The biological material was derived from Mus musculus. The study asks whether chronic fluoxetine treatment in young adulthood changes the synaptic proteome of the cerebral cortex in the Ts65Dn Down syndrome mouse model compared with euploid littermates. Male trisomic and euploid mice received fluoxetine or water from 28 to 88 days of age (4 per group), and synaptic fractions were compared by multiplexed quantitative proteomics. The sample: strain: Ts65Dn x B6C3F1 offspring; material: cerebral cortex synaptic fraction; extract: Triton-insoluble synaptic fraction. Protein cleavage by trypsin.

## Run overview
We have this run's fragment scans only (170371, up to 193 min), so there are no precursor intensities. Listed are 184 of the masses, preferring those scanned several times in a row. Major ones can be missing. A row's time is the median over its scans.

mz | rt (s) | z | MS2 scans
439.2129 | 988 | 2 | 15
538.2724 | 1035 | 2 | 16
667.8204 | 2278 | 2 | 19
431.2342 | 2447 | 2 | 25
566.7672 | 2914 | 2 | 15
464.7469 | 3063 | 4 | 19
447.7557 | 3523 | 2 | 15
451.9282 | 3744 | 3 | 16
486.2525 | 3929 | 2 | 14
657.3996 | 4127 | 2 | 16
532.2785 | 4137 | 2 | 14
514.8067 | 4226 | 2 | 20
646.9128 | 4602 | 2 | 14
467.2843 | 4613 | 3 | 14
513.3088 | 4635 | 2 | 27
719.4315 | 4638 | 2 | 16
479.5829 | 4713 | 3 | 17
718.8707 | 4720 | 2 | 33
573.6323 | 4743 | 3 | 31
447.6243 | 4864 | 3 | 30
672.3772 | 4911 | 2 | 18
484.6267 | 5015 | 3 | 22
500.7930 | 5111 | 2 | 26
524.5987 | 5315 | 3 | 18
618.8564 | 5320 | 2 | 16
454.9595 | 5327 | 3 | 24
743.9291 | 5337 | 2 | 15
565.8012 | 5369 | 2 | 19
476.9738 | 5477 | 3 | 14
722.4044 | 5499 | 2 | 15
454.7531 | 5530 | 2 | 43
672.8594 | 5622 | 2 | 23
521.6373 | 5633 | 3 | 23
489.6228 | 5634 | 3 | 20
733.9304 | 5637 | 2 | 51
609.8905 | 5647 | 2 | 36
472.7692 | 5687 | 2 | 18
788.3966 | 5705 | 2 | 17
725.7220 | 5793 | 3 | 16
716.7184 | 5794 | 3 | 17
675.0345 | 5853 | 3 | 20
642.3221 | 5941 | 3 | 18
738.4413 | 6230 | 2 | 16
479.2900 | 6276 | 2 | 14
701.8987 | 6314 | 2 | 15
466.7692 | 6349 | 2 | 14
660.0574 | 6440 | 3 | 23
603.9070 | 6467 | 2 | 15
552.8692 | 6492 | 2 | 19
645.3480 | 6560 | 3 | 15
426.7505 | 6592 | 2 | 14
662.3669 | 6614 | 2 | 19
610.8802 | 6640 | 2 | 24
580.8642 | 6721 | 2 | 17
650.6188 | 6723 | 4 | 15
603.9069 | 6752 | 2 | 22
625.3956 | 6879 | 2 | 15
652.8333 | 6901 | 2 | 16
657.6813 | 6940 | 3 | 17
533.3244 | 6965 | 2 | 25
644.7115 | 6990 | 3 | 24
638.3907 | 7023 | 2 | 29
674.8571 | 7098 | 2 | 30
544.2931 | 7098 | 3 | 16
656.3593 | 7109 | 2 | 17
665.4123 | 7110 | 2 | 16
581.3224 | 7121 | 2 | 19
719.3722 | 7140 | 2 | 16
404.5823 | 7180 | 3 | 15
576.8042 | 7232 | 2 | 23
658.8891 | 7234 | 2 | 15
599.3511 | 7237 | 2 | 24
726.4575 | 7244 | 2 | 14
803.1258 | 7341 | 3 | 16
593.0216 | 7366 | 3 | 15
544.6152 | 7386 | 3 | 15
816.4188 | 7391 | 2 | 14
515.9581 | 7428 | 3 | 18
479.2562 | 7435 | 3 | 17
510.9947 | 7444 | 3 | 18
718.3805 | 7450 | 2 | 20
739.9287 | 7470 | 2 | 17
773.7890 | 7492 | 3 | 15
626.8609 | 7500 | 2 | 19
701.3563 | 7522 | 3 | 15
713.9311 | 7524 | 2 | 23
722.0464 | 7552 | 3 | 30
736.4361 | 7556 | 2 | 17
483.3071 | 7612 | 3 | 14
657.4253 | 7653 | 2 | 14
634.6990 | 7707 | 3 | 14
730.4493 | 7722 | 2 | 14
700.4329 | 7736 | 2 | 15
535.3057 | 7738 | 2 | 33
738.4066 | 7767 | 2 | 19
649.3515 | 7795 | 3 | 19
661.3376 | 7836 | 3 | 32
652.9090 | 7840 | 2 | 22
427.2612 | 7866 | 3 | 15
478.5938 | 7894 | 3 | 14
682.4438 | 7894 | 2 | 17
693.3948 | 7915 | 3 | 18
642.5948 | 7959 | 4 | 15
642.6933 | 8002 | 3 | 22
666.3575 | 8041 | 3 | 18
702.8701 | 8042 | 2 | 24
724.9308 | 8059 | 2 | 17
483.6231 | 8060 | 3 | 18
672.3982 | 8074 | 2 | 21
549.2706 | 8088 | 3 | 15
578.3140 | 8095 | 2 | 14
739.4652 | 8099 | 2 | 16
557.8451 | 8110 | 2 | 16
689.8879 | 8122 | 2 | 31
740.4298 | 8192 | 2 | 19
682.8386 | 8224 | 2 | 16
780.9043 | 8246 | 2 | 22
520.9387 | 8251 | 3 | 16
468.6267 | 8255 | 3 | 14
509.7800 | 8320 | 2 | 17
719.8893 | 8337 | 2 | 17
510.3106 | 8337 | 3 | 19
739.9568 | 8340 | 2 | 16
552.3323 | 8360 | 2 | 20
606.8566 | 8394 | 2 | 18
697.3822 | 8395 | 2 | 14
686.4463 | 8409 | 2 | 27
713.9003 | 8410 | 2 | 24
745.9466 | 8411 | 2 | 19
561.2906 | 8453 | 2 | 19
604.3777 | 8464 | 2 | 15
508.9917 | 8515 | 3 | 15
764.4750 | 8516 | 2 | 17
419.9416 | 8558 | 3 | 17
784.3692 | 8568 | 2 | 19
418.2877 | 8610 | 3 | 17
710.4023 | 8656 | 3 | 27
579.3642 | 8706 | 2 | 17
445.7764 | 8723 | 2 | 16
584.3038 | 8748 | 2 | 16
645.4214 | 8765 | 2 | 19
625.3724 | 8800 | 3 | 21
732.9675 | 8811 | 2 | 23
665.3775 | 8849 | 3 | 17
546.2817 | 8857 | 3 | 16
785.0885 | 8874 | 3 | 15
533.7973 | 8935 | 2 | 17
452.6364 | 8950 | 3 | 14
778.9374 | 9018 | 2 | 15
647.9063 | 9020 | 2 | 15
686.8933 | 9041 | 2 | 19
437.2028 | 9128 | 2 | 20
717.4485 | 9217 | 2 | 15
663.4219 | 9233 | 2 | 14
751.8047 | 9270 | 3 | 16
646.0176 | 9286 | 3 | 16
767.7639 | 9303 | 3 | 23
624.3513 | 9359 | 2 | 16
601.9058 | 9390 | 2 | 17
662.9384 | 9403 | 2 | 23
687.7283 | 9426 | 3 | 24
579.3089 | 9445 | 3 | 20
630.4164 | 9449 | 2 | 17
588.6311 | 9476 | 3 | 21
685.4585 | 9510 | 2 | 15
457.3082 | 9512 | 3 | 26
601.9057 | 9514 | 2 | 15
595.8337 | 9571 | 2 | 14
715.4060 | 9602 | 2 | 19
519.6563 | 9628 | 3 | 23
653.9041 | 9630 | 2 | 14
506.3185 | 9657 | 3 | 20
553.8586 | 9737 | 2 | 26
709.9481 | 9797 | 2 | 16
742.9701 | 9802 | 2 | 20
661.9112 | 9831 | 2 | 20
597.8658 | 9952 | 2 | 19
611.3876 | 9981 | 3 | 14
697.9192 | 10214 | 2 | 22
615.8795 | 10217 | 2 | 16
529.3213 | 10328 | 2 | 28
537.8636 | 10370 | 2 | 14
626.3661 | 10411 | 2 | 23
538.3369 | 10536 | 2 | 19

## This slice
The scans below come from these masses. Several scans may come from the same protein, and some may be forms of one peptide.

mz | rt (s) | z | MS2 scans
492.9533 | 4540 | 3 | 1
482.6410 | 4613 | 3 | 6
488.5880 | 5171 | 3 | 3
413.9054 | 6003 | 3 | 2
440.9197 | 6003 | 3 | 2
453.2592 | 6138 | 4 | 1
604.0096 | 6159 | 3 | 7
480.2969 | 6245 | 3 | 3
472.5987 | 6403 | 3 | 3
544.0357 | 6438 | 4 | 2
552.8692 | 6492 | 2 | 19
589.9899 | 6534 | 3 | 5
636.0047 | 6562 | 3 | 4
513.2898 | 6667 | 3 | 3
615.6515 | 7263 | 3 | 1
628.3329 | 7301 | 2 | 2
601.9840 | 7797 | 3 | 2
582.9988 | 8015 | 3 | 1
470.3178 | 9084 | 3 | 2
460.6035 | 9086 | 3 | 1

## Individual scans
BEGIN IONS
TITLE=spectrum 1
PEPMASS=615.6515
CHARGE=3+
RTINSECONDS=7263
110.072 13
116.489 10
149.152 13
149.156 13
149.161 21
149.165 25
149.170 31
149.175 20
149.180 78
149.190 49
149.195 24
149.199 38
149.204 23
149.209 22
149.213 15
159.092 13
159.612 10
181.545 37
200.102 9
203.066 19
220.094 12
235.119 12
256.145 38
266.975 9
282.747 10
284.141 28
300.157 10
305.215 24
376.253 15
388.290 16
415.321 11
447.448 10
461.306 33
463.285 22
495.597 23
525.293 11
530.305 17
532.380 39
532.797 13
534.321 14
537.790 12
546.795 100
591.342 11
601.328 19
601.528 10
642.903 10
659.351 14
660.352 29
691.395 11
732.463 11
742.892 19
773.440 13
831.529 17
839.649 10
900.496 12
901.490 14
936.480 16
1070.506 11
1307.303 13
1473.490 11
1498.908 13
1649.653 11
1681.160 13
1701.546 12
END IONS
Fragment annotation: 110.072 is imm(H), 159.092 is imm(W), 203.066 is y2-17, 220.094 is y2, 305.215 is intact tag, 376.253 is b1, 463.285 is b2, 534.321 is b3, 537.790 is b8-18^2+, 546.795 is b8^2+, 591.342 is b4, 936.480 is b7
Candidate: (+304.21)-ASAGECLRHPWLNS, 99%
Source protein: SRSF protein kinase 2 (Srpk2, O54781)

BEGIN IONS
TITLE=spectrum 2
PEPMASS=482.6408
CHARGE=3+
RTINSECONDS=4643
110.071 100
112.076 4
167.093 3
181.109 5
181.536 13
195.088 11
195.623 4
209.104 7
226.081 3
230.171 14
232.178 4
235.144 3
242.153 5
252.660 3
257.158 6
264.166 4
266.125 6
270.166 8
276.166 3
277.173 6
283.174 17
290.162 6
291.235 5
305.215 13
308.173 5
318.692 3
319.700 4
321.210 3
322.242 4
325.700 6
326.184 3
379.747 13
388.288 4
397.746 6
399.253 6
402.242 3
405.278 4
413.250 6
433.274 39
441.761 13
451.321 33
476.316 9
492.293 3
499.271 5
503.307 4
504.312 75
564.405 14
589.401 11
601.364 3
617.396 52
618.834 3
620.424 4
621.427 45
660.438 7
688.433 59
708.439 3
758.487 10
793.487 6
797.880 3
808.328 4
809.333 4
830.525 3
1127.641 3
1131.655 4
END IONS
Fragment annotation: 110.071 is imm(H), 167.093 is int. HG-28, 181.109 is int. AH-28, 195.088 is int. HG, 209.104 is int. AH, 266.125 is int. AHG, 305.215 is intact tag, 308.173 is int. HGL, 379.747 is y4^2+, 405.278 is a1, 413.250 is b5^2+, 433.274 is b1, 441.761 is b6^2+, 451.321 is y1, 476.316 is a2, 504.312 is b2, 564.405 is y2, 589.401 is a3, 617.396 is b3, 621.427 is y3, 660.438 is a4, 688.433 is b4, 758.487 is y4
Candidate: (+304.21)-QALAHGLK(+304.21), 99%
Source protein: Aconitate hydratase, mitochondrial (Aco2, Q99KI0)

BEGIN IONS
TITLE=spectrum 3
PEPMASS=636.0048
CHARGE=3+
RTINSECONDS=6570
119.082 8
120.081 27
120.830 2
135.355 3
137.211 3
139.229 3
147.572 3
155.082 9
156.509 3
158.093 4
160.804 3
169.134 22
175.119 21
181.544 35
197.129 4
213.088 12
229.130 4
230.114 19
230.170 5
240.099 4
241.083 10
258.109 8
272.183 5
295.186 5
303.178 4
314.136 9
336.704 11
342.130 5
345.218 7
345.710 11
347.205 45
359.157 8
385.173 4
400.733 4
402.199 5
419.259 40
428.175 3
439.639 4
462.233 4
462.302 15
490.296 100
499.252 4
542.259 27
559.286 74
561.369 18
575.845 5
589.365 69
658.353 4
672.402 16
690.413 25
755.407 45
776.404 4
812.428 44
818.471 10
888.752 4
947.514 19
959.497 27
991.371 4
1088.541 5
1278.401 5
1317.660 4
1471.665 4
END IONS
Fragment annotation: 120.081 is imm(F), 155.082 is int. GP, 158.093 is y1-17, 169.134 is int. PV-28, 175.119 is y1, 197.129 is int. PV, 213.088 is int. PD, 229.130 is y2-17, 230.114 is int. TQ, 240.099 is int. QE-18, 258.109 is int. QE, 314.136 is int. PDT, 347.205 is y3, 359.157 is int. TQE, 385.173 is int. PDTA, 419.259 is b1, 462.233 is y4, 462.302 is a2, 490.296 is b2, 542.259 is y5-17, 559.286 is y5, 561.369 is a3, 589.365 is b3, 658.353 is y6, 672.402 is b4-18, 690.413 is b4, 755.407 is y7, 812.428 is y8, 818.471 is b5, 947.514 is b6, 959.497 is y9, 1088.541 is y10
Candidate: (+304.21)-NAVTQEFGPVPDTAR, 99%
Source protein: Aconitate hydratase, mitochondrial (Aco2, Q99KI0)

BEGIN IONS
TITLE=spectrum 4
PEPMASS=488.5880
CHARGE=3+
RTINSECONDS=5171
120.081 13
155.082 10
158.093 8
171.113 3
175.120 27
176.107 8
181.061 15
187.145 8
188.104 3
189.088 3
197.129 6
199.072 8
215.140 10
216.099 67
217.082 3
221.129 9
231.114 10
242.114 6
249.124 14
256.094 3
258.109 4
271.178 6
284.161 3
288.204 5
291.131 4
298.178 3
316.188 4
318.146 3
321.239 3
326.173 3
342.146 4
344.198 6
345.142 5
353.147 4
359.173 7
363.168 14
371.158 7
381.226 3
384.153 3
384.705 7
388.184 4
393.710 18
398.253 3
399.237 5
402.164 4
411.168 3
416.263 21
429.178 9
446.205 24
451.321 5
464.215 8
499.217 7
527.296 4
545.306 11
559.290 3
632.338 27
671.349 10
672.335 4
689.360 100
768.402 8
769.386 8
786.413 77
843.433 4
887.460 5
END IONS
Fragment annotation: 120.081 is imm(F), 155.082 is int. PG, 158.093 is y1-17, 175.120 is y1, 187.145 is int. TI-28, 188.104 is a2, 189.088 is int. SE-28, 197.129 is int. TI-18, 199.072 is b2-17, 215.140 is int. TI, 216.099 is b2, 217.082 is int. SE, 221.129 is int. FT-28, 231.114 is int. FT-18, 242.114 is int. PGS, 249.124 is int. FT, 258.109 is int. EQ, 271.178 is y2-17, 288.204 is y2, 298.178 is int. TIT-18, 316.188 is int. TIT, 345.142 is int. SEQ, 363.168 is b3, 371.158 is int. PGSE, 384.705 is y7-18^2+, 393.710 is y7^2+, 398.253 is y3-18, 399.237 is y3-17, 402.164 is int. GSEQ, 416.263 is y3, 446.205 is b4-18, 464.215 is b4, 499.217 is int. PGSEQ, 527.296 is y4-18, 545.306 is y4, 559.290 is b5-18, 632.338 is y5, 671.349 is y6-18, 672.335 is y6-17, 689.360 is y6, 768.402 is y7-18, 769.386 is y7-17, 786.413 is y7, 887.460 is y8
Candidate: SQFTITPGSEQIR, 99%
Source protein: Aconitate hydratase, mitochondrial (Aco2, Q99KI0)

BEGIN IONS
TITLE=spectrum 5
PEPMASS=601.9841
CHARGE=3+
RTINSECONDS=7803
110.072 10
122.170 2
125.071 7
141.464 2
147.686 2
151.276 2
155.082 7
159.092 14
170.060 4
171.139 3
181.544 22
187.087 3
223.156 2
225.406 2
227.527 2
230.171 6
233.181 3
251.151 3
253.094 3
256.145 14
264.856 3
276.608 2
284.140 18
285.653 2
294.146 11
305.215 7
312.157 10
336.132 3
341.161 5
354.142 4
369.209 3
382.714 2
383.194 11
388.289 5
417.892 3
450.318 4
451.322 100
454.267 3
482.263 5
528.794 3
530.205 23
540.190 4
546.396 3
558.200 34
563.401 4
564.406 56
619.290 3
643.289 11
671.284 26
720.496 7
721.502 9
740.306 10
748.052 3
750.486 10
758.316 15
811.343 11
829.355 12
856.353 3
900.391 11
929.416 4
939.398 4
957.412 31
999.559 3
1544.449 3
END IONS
Fragment annotation: 110.072 is imm(H), 155.082 is int. GP, 159.092 is imm(W), 223.156 is int. HI-28, 251.151 is int. HI, 253.094 is int. DH, 256.145 is int. PW-28, 284.140 is int. PW, 305.215 is intact tag, 336.132 is int. TDH-18, 341.161 is int. GPW, 354.142 is int. TDH, 451.322 is y1, 530.205 is a5, 540.190 is b5-18, 546.396 is y2-18, 558.200 is b5, 564.406 is y2, 643.289 is a6, 671.284 is b6, 740.306 is b7-18, 750.486 is y3, 758.316 is b7, 811.343 is b8-18, 829.355 is b8, 900.391 is b9, 929.416 is a10, 939.398 is b10-18, 957.412 is b10
Candidate: CTTDHISAAGPWLK(+304.21), 99%
Source protein: Aconitate hydratase, mitochondrial (Aco2, Q99KI0)

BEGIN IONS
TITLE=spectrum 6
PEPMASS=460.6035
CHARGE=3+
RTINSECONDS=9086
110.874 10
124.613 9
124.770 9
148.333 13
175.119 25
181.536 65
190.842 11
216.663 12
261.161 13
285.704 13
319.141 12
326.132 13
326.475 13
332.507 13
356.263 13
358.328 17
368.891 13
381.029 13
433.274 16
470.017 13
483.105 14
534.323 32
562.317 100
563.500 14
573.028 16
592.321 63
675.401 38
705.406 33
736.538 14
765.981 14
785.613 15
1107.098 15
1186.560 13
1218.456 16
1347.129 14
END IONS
Fragment annotation: 175.119 is y1, 319.141 is int. GNF, 433.274 is b2, 534.323 is a3, 562.317 is b3, 592.321 is y5, 675.401 is b4, 705.406 is y6
Candidate: (+304.21)-AGELIGNFVR, 85%
Source protein: Phosducin-like protein (Pdcl, Q9DBX2)

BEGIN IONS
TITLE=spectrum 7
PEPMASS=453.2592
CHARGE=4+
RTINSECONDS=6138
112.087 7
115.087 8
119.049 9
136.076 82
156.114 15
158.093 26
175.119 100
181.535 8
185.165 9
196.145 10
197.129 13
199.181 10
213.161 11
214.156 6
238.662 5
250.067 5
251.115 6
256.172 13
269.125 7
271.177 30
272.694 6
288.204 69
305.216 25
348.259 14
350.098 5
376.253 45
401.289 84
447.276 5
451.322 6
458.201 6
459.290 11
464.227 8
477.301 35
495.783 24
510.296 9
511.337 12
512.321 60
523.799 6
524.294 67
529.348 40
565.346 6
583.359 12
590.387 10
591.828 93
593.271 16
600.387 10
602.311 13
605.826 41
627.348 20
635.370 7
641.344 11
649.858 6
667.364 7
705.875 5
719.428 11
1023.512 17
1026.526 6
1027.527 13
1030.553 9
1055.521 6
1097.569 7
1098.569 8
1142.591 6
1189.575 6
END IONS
Fragment annotation: 112.087 is imm(R-17), 136.076 is imm(Y), 158.093 is y1-17, 175.119 is y1, 271.177 is y2-17, 288.204 is y2, 305.216 is intact tag, 348.259 is a1, 376.253 is b1, 401.289 is y3, 458.201 is int. ERDG, 459.290 is b2-18, 477.301 is b2, 495.783 is b6^2+, 511.337 is y4-18, 512.321 is y4-17, 524.294 is b7^2+, 529.348 is y4, 583.359 is y5-17, 590.387 is b3, 600.387 is y5, 602.311 is y10-17^2+, 605.826 is b8^2+, 641.344 is b9^2+, 667.364 is y11^2+, 719.428 is b4, 1030.553 is b7-17
Candidate: (+304.21)-ATIERDGYAQILR, 99%
Source protein: Aconitate hydratase, mitochondrial (Aco2, Q99KI0)

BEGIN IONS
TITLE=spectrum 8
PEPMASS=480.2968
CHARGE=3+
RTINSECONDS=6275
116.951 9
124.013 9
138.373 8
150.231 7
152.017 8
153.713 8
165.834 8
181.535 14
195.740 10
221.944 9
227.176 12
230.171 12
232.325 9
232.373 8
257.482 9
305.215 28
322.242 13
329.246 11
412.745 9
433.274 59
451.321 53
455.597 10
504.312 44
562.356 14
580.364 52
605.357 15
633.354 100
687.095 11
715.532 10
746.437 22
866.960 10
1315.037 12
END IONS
Fragment annotation: 227.176 is int. LL, 305.215 is intact tag, 433.274 is b1, 451.321 is y1, 504.312 is b2, 562.356 is y2-18, 580.364 is y2, 605.357 is a3, 633.354 is b3, 746.437 is b4
Candidate: (+304.21)-QAELLEK(+304.21), 99%
Source protein: SRSF protein kinase 2 (Srpk2, O54781) (or a close relative)

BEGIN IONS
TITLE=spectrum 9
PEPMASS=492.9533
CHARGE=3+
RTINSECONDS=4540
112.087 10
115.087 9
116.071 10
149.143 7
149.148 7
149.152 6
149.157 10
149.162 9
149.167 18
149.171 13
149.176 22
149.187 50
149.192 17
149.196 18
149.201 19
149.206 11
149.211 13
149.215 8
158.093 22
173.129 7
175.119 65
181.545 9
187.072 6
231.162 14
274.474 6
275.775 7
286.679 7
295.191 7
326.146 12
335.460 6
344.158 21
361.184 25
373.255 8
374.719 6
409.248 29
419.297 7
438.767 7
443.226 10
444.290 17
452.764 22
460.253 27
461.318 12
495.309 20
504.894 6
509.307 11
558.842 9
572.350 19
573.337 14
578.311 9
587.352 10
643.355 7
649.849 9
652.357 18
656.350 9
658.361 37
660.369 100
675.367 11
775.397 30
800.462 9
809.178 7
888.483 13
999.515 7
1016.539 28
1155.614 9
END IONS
Fragment annotation: 112.087 is imm(R-17), 158.093 is y1-17, 175.119 is y1, 187.072 is int. GE, 231.162 is b1^2+, 286.679 is b2-17^2+, 295.191 is b2^2+, 344.158 is y3-17, 361.184 is y3, 409.248 is b4^2+, 443.226 is y4-17, 452.764 is b5^2+, 460.253 is y4, 461.318 is b1, 509.307 is b6^2+, 558.842 is b7^2+, 572.350 is b2-17, 573.337 is y5, 587.352 is b8^2+, 643.355 is b9-17^2+, 660.369 is y6, 775.397 is y7, 800.462 is b4-17, 888.483 is y8, 999.515 is y9-17, 1016.539 is y9
Candidate: (+304.21)-RQLDSIVGER, 99%
Source protein: Keratin, type II cytoskeletal 5 (KRT5, P13647, Homo sapiens) (or a close relative), a common contaminant

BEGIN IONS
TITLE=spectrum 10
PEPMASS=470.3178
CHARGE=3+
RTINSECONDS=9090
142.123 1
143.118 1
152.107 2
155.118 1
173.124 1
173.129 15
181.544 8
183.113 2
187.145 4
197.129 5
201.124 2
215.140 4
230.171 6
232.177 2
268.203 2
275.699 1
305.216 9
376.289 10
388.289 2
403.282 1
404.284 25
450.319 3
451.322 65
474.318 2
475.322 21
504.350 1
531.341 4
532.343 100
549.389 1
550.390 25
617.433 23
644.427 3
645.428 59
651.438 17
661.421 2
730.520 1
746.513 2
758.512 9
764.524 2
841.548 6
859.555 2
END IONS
Fragment annotation: 173.129 is int. TV-28, 183.113 is int. TV-18, 187.145 is int. LT-28, 197.129 is int. LT-18, 201.124 is int. TV, 215.140 is int. LT, 275.699 is y2^2+, 305.216 is intact tag, 376.289 is a1, 404.284 is b1, 451.322 is y1, 475.322 is b2, 504.350 is a3, 532.343 is b3, 550.390 is y2, 617.433 is a4, 645.428 is b4, 651.438 is y3, 730.520 is a5, 746.513 is y4-18, 758.512 is b5, 764.524 is y4, 841.548 is b6-18, 859.555 is b6
Candidate: (+304.21)-VAGILTVK(+304.21), 99%
Source protein: Aconitate hydratase, mitochondrial (Aco2, Q99KI0)

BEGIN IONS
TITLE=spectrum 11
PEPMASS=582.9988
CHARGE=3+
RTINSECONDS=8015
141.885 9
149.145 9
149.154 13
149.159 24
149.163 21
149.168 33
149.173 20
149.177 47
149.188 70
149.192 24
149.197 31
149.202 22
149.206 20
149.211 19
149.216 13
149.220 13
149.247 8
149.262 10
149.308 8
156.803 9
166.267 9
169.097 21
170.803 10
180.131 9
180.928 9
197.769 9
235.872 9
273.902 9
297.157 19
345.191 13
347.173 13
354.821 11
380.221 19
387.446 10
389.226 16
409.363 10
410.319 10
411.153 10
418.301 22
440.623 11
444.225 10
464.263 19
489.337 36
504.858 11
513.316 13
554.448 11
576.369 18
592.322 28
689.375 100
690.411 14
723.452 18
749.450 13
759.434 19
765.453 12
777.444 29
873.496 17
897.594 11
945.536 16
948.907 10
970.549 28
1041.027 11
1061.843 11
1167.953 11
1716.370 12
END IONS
Fragment annotation: 297.157 is int. PQA, 345.191 is y6^2+, 347.173 is int. QAF, 418.301 is b1, 444.225 is int. PQAF, 464.263 is y4, 489.337 is b2, 576.369 is b3, 592.322 is y5, 689.375 is y6, 690.411 is b4, 749.450 is a5, 759.434 is b5-18, 777.444 is b5, 873.496 is y8, 945.536 is b7, 970.549 is y9
Candidate: (+304.21)-LASNSPALPQAFAR, 99%
Source protein: 26S proteasome non-ATPase regulatory subunit 9 (Psmd9, Q3THC1)

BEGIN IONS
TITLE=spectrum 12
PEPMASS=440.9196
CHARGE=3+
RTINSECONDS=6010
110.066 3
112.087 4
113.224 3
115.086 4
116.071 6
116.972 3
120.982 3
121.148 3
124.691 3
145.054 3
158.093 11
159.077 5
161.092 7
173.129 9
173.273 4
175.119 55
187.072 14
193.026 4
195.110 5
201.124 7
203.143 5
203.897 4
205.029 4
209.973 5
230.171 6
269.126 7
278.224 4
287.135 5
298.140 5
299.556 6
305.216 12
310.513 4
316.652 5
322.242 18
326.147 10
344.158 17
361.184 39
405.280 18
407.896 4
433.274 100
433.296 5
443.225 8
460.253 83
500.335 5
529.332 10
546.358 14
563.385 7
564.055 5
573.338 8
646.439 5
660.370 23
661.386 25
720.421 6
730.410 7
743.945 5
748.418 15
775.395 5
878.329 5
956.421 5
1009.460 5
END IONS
Relative to scan 9, the neutral mass is about 156.10 Da lighter. The peaks in common include scan 9's y1, y3, y4, y5, y6 and y7.
Fragment annotation: 112.087 is imm(R-17), 158.093 is y1-17, 159.077 is int. GE-28, 173.129 is int. SI-28, 175.119 is y1, 187.072 is int. GE, 201.124 is int. SI, 287.135 is y2-17, 305.216 is intact tag, 344.158 is y3-17, 361.184 is y3, 405.280 is a1, 433.274 is b1, 443.225 is y4-17, 460.253 is y4, 529.332 is b2-17, 546.358 is b2, 573.338 is y5, 660.370 is y6, 661.386 is b3, 720.421 is a4, 730.410 is b4-18, 748.418 is b4, 775.395 is y7
Candidate: (+304.21)-QLDSIVGER, 99%
Source protein: Keratin, type II cytoskeletal 5 (KRT5, P13647, Homo sapiens) (or a close relative), a common contaminant

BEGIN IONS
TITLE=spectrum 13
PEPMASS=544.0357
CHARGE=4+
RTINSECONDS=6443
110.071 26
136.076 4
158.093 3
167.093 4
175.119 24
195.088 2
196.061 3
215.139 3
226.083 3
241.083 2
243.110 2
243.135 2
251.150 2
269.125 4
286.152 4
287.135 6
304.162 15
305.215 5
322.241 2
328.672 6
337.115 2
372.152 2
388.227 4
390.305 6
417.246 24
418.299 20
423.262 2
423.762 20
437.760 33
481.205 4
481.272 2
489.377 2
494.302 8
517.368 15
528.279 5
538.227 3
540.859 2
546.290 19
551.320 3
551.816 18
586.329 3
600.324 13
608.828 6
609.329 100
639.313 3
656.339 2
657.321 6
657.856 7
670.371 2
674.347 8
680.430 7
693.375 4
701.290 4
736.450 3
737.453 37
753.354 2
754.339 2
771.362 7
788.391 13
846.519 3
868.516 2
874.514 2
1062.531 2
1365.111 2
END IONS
Fragment annotation: 110.071 is imm(H), 136.076 is imm(Y), 158.093 is y1-17, 167.093 is int. GH-28, 175.119 is y1, 195.088 is int. GH, 215.139 is int. EI-28, 243.110 is int. NQ, 243.135 is int. EI, 251.150 is int. HL, 286.152 is y2-18, 287.135 is y2-17, 304.162 is y2, 305.215 is intact tag, 328.672 is y5-18^2+, 372.152 is int. NQE, 390.305 is a1, 417.246 is y3, 418.299 is b1, 437.760 is b5^2+, 481.205 is int. HLDD, 489.377 is a2, 494.302 is b6^2+, 517.368 is b2, 528.279 is y4-18, 546.290 is y4, 551.816 is b7^2+, 600.324 is b8-18^2+, 609.329 is b8^2+, 656.339 is y5-18, 657.321 is y5-17, 657.856 is b9^2+, 674.347 is y5, 680.430 is b3, 693.375 is b10^2+, 737.453 is b4, 771.362 is y6-17, 788.391 is y6, 846.519 is a5, 874.514 is b5
Candidate: (+304.21)-IVYGHLDDPANQEIER, 99%
Source protein: Aconitate hydratase, mitochondrial (Aco2, Q99KI0)

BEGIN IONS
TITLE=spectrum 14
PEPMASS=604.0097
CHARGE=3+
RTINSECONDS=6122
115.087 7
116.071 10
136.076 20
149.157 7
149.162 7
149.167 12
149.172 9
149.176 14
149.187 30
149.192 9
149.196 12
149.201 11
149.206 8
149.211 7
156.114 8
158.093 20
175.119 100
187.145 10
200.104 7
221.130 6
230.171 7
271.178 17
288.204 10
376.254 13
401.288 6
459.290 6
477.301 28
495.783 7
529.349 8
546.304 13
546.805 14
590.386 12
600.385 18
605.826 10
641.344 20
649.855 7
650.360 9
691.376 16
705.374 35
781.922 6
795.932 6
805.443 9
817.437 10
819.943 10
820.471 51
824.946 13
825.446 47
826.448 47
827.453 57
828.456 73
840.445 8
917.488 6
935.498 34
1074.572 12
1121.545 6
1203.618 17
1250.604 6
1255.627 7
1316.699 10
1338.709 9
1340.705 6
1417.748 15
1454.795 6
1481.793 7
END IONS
The same neutral mass as scan 7, at another charge and at about the same time. Shared peaks include scan 7's b6^2+, b8^2+, b9^2+, y1, y2, y3, y4 and y5.
Fragment annotation: 136.076 is imm(Y), 158.093 is y1-17, 175.119 is y1, 200.104 is int. AQ, 271.178 is y2-17, 288.204 is y2, 376.254 is b1, 401.288 is y3, 459.290 is b2-18, 477.301 is b2, 495.783 is b6^2+, 529.349 is y4, 546.304 is y9^2+, 546.805 is y9^2+ isotope, 590.386 is b3, 600.385 is y5, 605.826 is b8^2+, 641.344 is b9^2+, 705.374 is b10^2+, 820.471 is y7, 917.488 is y8-18, 935.498 is y8, 1074.572 is y9-17, 1203.618 is y10-17, 1316.699 is y11-17, 1417.748 is y12-17
Candidate: (+304.21)-ATIERDGYAQILR, 99%
Source protein: Aconitate hydratase, mitochondrial (Aco2, Q99KI0)

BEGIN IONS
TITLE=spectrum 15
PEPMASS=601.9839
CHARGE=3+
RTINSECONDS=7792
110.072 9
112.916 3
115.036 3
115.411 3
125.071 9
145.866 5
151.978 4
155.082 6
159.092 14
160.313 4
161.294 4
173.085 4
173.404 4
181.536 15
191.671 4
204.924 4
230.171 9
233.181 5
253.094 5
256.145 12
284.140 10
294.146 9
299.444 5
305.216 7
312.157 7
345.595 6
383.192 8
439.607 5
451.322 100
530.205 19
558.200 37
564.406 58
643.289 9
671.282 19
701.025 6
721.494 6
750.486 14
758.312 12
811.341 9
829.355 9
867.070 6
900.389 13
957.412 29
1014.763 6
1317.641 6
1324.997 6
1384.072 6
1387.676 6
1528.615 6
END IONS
The same precursor as scan 5 and at about the same time. Recurring here: scan 5's b6, b7, b8, b9, b10, y1, y2 and y3.
Fragment annotation: 110.072 is imm(H), 155.082 is int. GP, 159.092 is imm(W), 253.094 is int. DH, 256.145 is int. PW-28, 284.140 is int. PW, 305.216 is intact tag, 451.322 is y1, 530.205 is a5, 558.200 is b5, 564.406 is y2, 643.289 is a6, 671.282 is b6, 750.486 is y3, 758.312 is b7, 811.341 is b8-18, 829.355 is b8, 900.389 is b9, 957.412 is b10
Candidate: CTTDHISAAGPWLK(+304.21), 99%
Source protein: Aconitate hydratase, mitochondrial (Aco2, Q99KI0)

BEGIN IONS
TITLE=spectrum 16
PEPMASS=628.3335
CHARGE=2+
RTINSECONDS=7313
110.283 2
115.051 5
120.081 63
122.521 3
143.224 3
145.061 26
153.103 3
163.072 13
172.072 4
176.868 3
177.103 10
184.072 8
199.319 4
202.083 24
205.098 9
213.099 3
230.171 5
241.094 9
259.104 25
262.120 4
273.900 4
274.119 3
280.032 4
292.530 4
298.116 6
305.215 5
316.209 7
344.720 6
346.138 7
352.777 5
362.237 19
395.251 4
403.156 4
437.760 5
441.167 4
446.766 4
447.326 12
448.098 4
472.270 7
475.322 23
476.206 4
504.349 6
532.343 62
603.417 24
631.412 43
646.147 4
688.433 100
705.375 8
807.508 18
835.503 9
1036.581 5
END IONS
Fragment annotation: 115.051 is int. GG, 120.081 is imm(F), 145.061 is y2-18, 163.072 is y2, 172.072 is int. GGG, 177.103 is int. GF-28, 202.083 is y3-18, 205.098 is int. GF, 259.104 is y4-18, 262.120 is int. GFG, 305.215 is intact tag, 346.138 is y5-18, 362.237 is b1, 403.156 is y6-18, 447.326 is a2, 475.322 is b2, 504.349 is a3, 532.343 is b3, 603.417 is a4, 631.412 is b4, 688.433 is b5, 807.508 is a6, 835.503 is b6, 1036.581 is b9
Candidate: (+304.21)-GLGVGFGSGGGS, 99%
Source protein: Keratin, type II cytoskeletal 5 (KRT5, P13647, Homo sapiens) (or a close relative), a common contaminant

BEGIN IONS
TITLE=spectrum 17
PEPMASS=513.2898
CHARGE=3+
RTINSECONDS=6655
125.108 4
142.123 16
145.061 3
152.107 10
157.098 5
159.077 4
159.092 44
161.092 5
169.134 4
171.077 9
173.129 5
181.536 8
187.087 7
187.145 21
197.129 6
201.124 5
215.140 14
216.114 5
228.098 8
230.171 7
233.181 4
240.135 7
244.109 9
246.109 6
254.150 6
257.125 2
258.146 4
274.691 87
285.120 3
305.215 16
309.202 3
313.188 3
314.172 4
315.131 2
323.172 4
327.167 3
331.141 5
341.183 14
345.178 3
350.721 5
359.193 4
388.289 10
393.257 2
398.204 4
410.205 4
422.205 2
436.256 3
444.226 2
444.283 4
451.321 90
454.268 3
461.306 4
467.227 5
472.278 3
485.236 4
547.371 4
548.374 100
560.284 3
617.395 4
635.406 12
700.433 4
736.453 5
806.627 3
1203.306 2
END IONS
Fragment annotation: 145.061 is int. GS, 159.077 is int. TG, 159.092 is imm(W), 173.129 is int. SL-28, 187.145 is a2, 197.129 is b2-18, 201.124 is int. SL, 215.140 is b2, 216.114 is int. GW-28, 228.098 is int. TGS-18, 240.135 is int. GSL-18, 244.109 is int. GW, 246.109 is int. TGS, 254.150 is b3-18, 258.146 is int. GSL, 274.691 is y2^2+, 305.215 is intact tag, 309.202 is y3-18^2+, 331.141 is int. SGW, 341.183 is b4-18, 345.178 is int. GSLS, 359.193 is b4, 444.226 is int. LSGW, 444.283 is a5, 451.321 is y1, 454.268 is b5-18, 472.278 is b5, 548.374 is y2, 617.395 is y3-18, 635.406 is y3, 736.453 is y4
Candidate: LTGSLSGWTSPK(+304.21), 99%
Source protein: Aconitate hydratase, mitochondrial (Aco2, Q99KI0)

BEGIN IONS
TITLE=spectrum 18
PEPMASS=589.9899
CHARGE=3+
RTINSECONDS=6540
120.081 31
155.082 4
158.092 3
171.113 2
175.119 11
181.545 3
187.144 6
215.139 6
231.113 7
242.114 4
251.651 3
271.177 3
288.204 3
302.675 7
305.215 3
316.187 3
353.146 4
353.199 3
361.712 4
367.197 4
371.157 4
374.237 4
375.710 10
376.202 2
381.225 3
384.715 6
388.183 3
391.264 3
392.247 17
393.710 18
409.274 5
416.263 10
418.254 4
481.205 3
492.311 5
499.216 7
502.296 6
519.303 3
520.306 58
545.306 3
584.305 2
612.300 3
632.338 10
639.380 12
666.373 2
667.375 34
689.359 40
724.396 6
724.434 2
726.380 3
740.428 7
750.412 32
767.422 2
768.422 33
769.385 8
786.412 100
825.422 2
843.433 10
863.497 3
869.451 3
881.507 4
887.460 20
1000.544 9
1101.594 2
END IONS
Relative to scan 4, this peptide measures about 304.21 Da heavier. The peaks in common include that scan's y2, y3, y4, y5, y6, y7, y7^2+ and y8. Shifted by that mass: that scan's b2 to 520.306, b3 to 667.375, b4 to 768.422.
Fragment annotation: 120.081 is imm(F), 155.082 is int. PG, 158.092 is y1-17, 175.119 is y1, 187.144 is int. TI-28, 215.139 is int. TI, 242.114 is int. PGS, 271.177 is y2-17, 288.204 is y2, 305.215 is intact tag, 316.187 is int. TIT, 371.157 is int. PGSE, 392.247 is b1, 393.710 is y7^2+, 416.263 is y3, 492.311 is a2, 499.216 is int. PGSEQ, 502.296 is b2-18, 520.306 is b2, 545.306 is y4, 612.300 is int. PGSEQI, 632.338 is y5, 639.380 is a3, 667.375 is b3, 689.359 is y6, 740.428 is a4, 750.412 is b4-18, 768.422 is b4, 769.385 is y7-17, 786.412 is y7, 863.497 is b5-18, 869.451 is y8-18, 881.507 is b5, 887.460 is y8, 1000.544 is y9, 1101.594 is y10
Candidate: (+304.21)-SQFTITPGSEQIR, 99%
Source protein: Aconitate hydratase, mitochondrial (Aco2, Q99KI0)

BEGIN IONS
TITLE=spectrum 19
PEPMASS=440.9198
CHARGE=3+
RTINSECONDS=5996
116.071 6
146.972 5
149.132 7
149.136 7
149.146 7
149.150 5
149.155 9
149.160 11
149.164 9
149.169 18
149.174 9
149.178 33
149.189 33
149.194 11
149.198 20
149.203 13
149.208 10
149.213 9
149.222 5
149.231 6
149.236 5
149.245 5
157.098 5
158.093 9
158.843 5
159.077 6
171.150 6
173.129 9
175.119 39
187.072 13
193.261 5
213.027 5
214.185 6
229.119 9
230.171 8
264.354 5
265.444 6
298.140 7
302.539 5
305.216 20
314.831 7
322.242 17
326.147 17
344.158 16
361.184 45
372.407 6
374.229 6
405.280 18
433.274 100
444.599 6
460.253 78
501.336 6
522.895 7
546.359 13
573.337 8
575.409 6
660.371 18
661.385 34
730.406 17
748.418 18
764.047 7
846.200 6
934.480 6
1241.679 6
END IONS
Same precursor as scan 12 and at about the same time. Recurring here: that scan's b2, b3, b4, y1, y3, y4, y5 and y6.
Fragment annotation: 157.098 is int. VG, 158.093 is y1-17, 159.077 is int. GE-28, 175.119 is y1, 187.072 is int. GE, 229.119 is int. LD, 305.216 is intact tag, 344.158 is y3-17, 361.184 is y3, 405.280 is a1, 433.274 is b1, 460.253 is y4, 546.359 is b2, 573.337 is y5, 660.371 is y6, 661.385 is b3, 730.406 is b4-18, 748.418 is b4
Candidate: (+304.21)-QLDSIVGER, 99%
Source protein: Keratin, type II cytoskeletal 5 (KRT5, P13647, Homo sapiens) (or a close relative), a common contaminant

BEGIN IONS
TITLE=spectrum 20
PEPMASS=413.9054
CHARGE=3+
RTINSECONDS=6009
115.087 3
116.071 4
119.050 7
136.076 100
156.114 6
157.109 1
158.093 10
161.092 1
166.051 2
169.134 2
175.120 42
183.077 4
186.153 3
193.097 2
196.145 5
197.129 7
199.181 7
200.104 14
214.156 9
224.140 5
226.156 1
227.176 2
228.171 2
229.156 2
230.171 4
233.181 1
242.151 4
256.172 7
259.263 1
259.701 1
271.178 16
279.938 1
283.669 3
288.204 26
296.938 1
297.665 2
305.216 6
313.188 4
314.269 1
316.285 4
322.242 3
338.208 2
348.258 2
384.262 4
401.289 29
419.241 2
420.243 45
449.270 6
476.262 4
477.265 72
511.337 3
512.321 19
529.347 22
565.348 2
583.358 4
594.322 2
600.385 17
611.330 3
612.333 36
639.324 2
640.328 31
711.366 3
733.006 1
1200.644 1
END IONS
Against scan 14, this peptide measures about 570.31 Da lighter. Shared peaks include scan 14's y1, y2, y3, y4 and y5.
Fragment annotation: 136.076 is imm(Y), 157.109 is y1-18, 158.093 is y1-17, 175.120 is y1, 199.181 is int. IL-28, 200.104 is int. AQ, 214.156 is int. QI-28, 227.176 is int. IL, 242.151 is int. QI, 271.178 is y2-17, 288.204 is y2, 305.216 is intact tag, 313.188 is int. AQI, 384.262 is y3-17, 401.289 is y3, 420.243 is b1, 449.270 is a2, 477.265 is b2, 511.337 is y4-18, 512.321 is y4-17, 529.347 is y4, 583.358 is y5-17, 600.385 is y5, 612.333 is a3, 640.328 is b3, 711.366 is b4
Candidate: (+304.21)-DGYAQILR, 99%
Source protein: Aconitate hydratase, mitochondrial (Aco2, Q99KI0)

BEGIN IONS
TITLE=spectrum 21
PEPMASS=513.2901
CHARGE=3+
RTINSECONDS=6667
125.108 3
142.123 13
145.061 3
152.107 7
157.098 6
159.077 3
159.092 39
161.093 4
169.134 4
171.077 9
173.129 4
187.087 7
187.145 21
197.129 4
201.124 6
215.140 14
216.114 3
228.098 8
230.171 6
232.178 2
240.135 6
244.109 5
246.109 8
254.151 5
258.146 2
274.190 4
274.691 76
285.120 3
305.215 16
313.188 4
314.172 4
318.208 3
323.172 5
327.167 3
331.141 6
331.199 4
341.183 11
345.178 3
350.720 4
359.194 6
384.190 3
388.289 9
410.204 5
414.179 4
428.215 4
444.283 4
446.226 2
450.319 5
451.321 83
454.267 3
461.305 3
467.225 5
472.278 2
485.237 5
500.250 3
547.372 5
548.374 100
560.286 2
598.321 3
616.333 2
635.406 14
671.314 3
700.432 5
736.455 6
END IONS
The same precursor as scan 17 and at about the same time. Shared peaks include that scan's b2, b4, b5, y1, y2, y2^2+, y3 and y4.
Fragment annotation: 145.061 is int. GS, 159.077 is int. TG, 159.092 is imm(W), 173.129 is int. SL-28, 187.145 is a2, 197.129 is b2-18, 201.124 is int. SL, 215.140 is b2, 216.114 is int. GW-28, 228.098 is int. TGS-18, 240.135 is int. GSL-18, 244.109 is int. GW, 246.109 is int. TGS, 254.151 is b3-18, 258.146 is int. GSL, 274.691 is y2^2+, 305.215 is intact tag, 318.208 is y3^2+, 331.141 is int. SGW, 331.199 is a4, 341.183 is b4-18, 345.178 is int. GSLS, 359.194 is b4, 444.283 is a5, 451.321 is y1, 454.267 is b5-18, 472.278 is b5, 548.374 is y2, 598.321 is b7-18, 616.333 is b7, 635.406 is y3, 736.455 is y4
Candidate: LTGSLSGWTSPK(+304.21), 99%
Source protein: Aconitate hydratase, mitochondrial (Aco2, Q99KI0)

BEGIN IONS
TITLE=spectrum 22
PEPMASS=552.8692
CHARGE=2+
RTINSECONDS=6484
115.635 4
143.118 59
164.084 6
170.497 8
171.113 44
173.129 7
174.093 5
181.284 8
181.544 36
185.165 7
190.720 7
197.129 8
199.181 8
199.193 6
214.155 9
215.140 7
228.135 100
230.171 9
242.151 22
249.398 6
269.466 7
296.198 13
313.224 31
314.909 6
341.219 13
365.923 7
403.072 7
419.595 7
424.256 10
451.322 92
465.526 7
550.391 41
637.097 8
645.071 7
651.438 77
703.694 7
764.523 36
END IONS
Compared with scan 10, this peptide measures about 304.21 Da lighter. Shared peaks include scan 10's y1, y2, y3 and y4. Shifted by that mass: scan 10's b2 to 171.113, b3 to 228.135, b4 to 341.219.
Fragment annotation: 143.118 is a2, 171.113 is b2, 197.129 is int. LT-18, 215.140 is int. LT, 228.135 is b3, 242.151 is int. AGI, 313.224 is a4, 341.219 is b4, 451.322 is y1, 550.391 is y2, 651.438 is y3, 764.523 is y4
Candidate: VAGILTVK(+304.21), 99%
Source protein: Aconitate hydratase, mitochondrial (Aco2, Q99KI0)

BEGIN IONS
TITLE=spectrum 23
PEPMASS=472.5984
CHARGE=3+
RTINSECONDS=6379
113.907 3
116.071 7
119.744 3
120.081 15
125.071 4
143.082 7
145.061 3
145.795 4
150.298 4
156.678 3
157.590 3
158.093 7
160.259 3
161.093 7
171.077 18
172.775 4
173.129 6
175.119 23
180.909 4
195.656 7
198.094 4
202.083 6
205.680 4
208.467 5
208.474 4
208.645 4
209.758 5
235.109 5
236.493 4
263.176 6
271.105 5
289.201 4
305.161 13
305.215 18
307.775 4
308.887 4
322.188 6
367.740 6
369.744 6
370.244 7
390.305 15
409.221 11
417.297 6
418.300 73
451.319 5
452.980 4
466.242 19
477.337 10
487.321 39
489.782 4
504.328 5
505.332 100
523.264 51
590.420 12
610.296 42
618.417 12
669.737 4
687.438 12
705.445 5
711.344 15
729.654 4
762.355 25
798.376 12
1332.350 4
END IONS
Fragment annotation: 120.081 is imm(F), 145.061 is int. SG, 158.093 is y1-17, 175.119 is y1, 202.083 is int. SGG, 235.109 is int. SF, 305.161 is y2-17, 305.215 is intact tag, 322.188 is y2, 390.305 is a1, 409.221 is y3, 418.300 is b1, 466.242 is y4, 477.337 is a2, 487.321 is b2-18, 505.332 is b2, 523.264 is y5, 590.420 is a3, 610.296 is y6, 618.417 is b3, 687.438 is b4-18, 705.445 is b4, 711.344 is y7, 798.376 is y8
Candidate: (+304.21)-ISISTSGGSFR, 99%
Source protein: Keratin, type II cytoskeletal 5 (KRT5, P13647, Homo sapiens) (or a close relative), a common contaminant

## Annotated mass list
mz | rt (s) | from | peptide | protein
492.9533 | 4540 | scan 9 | (+304.21)-RQLDSIVGER | KRT5 of Homo sapiens (or a close relative), a contaminant
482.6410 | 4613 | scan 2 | (+304.21)-QALAHGLK(+304.21) | Aco2
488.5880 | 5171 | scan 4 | SQFTITPGSEQIR | Aco2
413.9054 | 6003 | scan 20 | (+304.21)-DGYAQILR | Aco2
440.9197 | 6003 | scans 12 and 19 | (+304.21)-QLDSIVGER | KRT5 of Homo sapiens (or a close relative), a contaminant
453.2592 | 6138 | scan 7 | (+304.21)-ATIERDGYAQILR | Aco2
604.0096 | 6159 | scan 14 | (+304.21)-ATIERDGYAQILR | Aco2
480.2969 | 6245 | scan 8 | (+304.21)-QAELLEK(+304.21) | Srpk2 (or a close relative)
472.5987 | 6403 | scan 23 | (+304.21)-ISISTSGGSFR | KRT5 of Homo sapiens (or a close relative), a contaminant
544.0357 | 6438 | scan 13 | (+304.21)-IVYGHLDDPANQEIER | Aco2
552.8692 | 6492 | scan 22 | VAGILTVK(+304.21) | Aco2
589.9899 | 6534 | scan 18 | (+304.21)-SQFTITPGSEQIR | Aco2
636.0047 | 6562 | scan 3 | (+304.21)-NAVTQEFGPVPDTAR | Aco2
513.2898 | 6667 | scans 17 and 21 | LTGSLSGWTSPK(+304.21) | Aco2
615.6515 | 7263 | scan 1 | (+304.21)-ASAGECLRHPWLNS | Srpk2
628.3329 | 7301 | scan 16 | (+304.21)-GLGVGFGSGGGS | KRT5 of Homo sapiens (or a close relative), a contaminant
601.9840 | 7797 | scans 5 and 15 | CTTDHISAAGPWLK(+304.21) | Aco2
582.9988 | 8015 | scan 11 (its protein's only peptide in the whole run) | (+304.21)-LASNSPALPQAFAR | Psmd9 (rests on one peptide)
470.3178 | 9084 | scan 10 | (+304.21)-VAGILTVK(+304.21) | Aco2
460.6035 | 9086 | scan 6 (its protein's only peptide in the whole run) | (+304.21)-AGELIGNFVR | Pdcl (rests on one peptide)

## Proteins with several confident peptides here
- Scans 1 and 8: 2 peptides of SRSF protein kinase 2 (Srpk2, O54781). These scans cover residues 277-283 and 668-681 of its 681 residues. 1 of the peptides could also come from a close relative.
- Scans 2, 3, 4, 5, 7, 10, 13, 14, 15, 17, 18, 20, 21 and 22: 9 peptides of Aconitate hydratase, mitochondrial (Aco2, Q99KI0). These scans cover residues 69-84, 234-245, 251-258, 402-409, 412-437, 592-605 and 634-648 of its 780 residues.
- Scans 9, 12, 16, 19 and 23: 4 peptides of Keratin, type II cytoskeletal 5 (KRT5, P13647, Homo sapiens), a common contaminant. These scans cover residues 74-84, 228-237 and 560-571 of its 590 residues.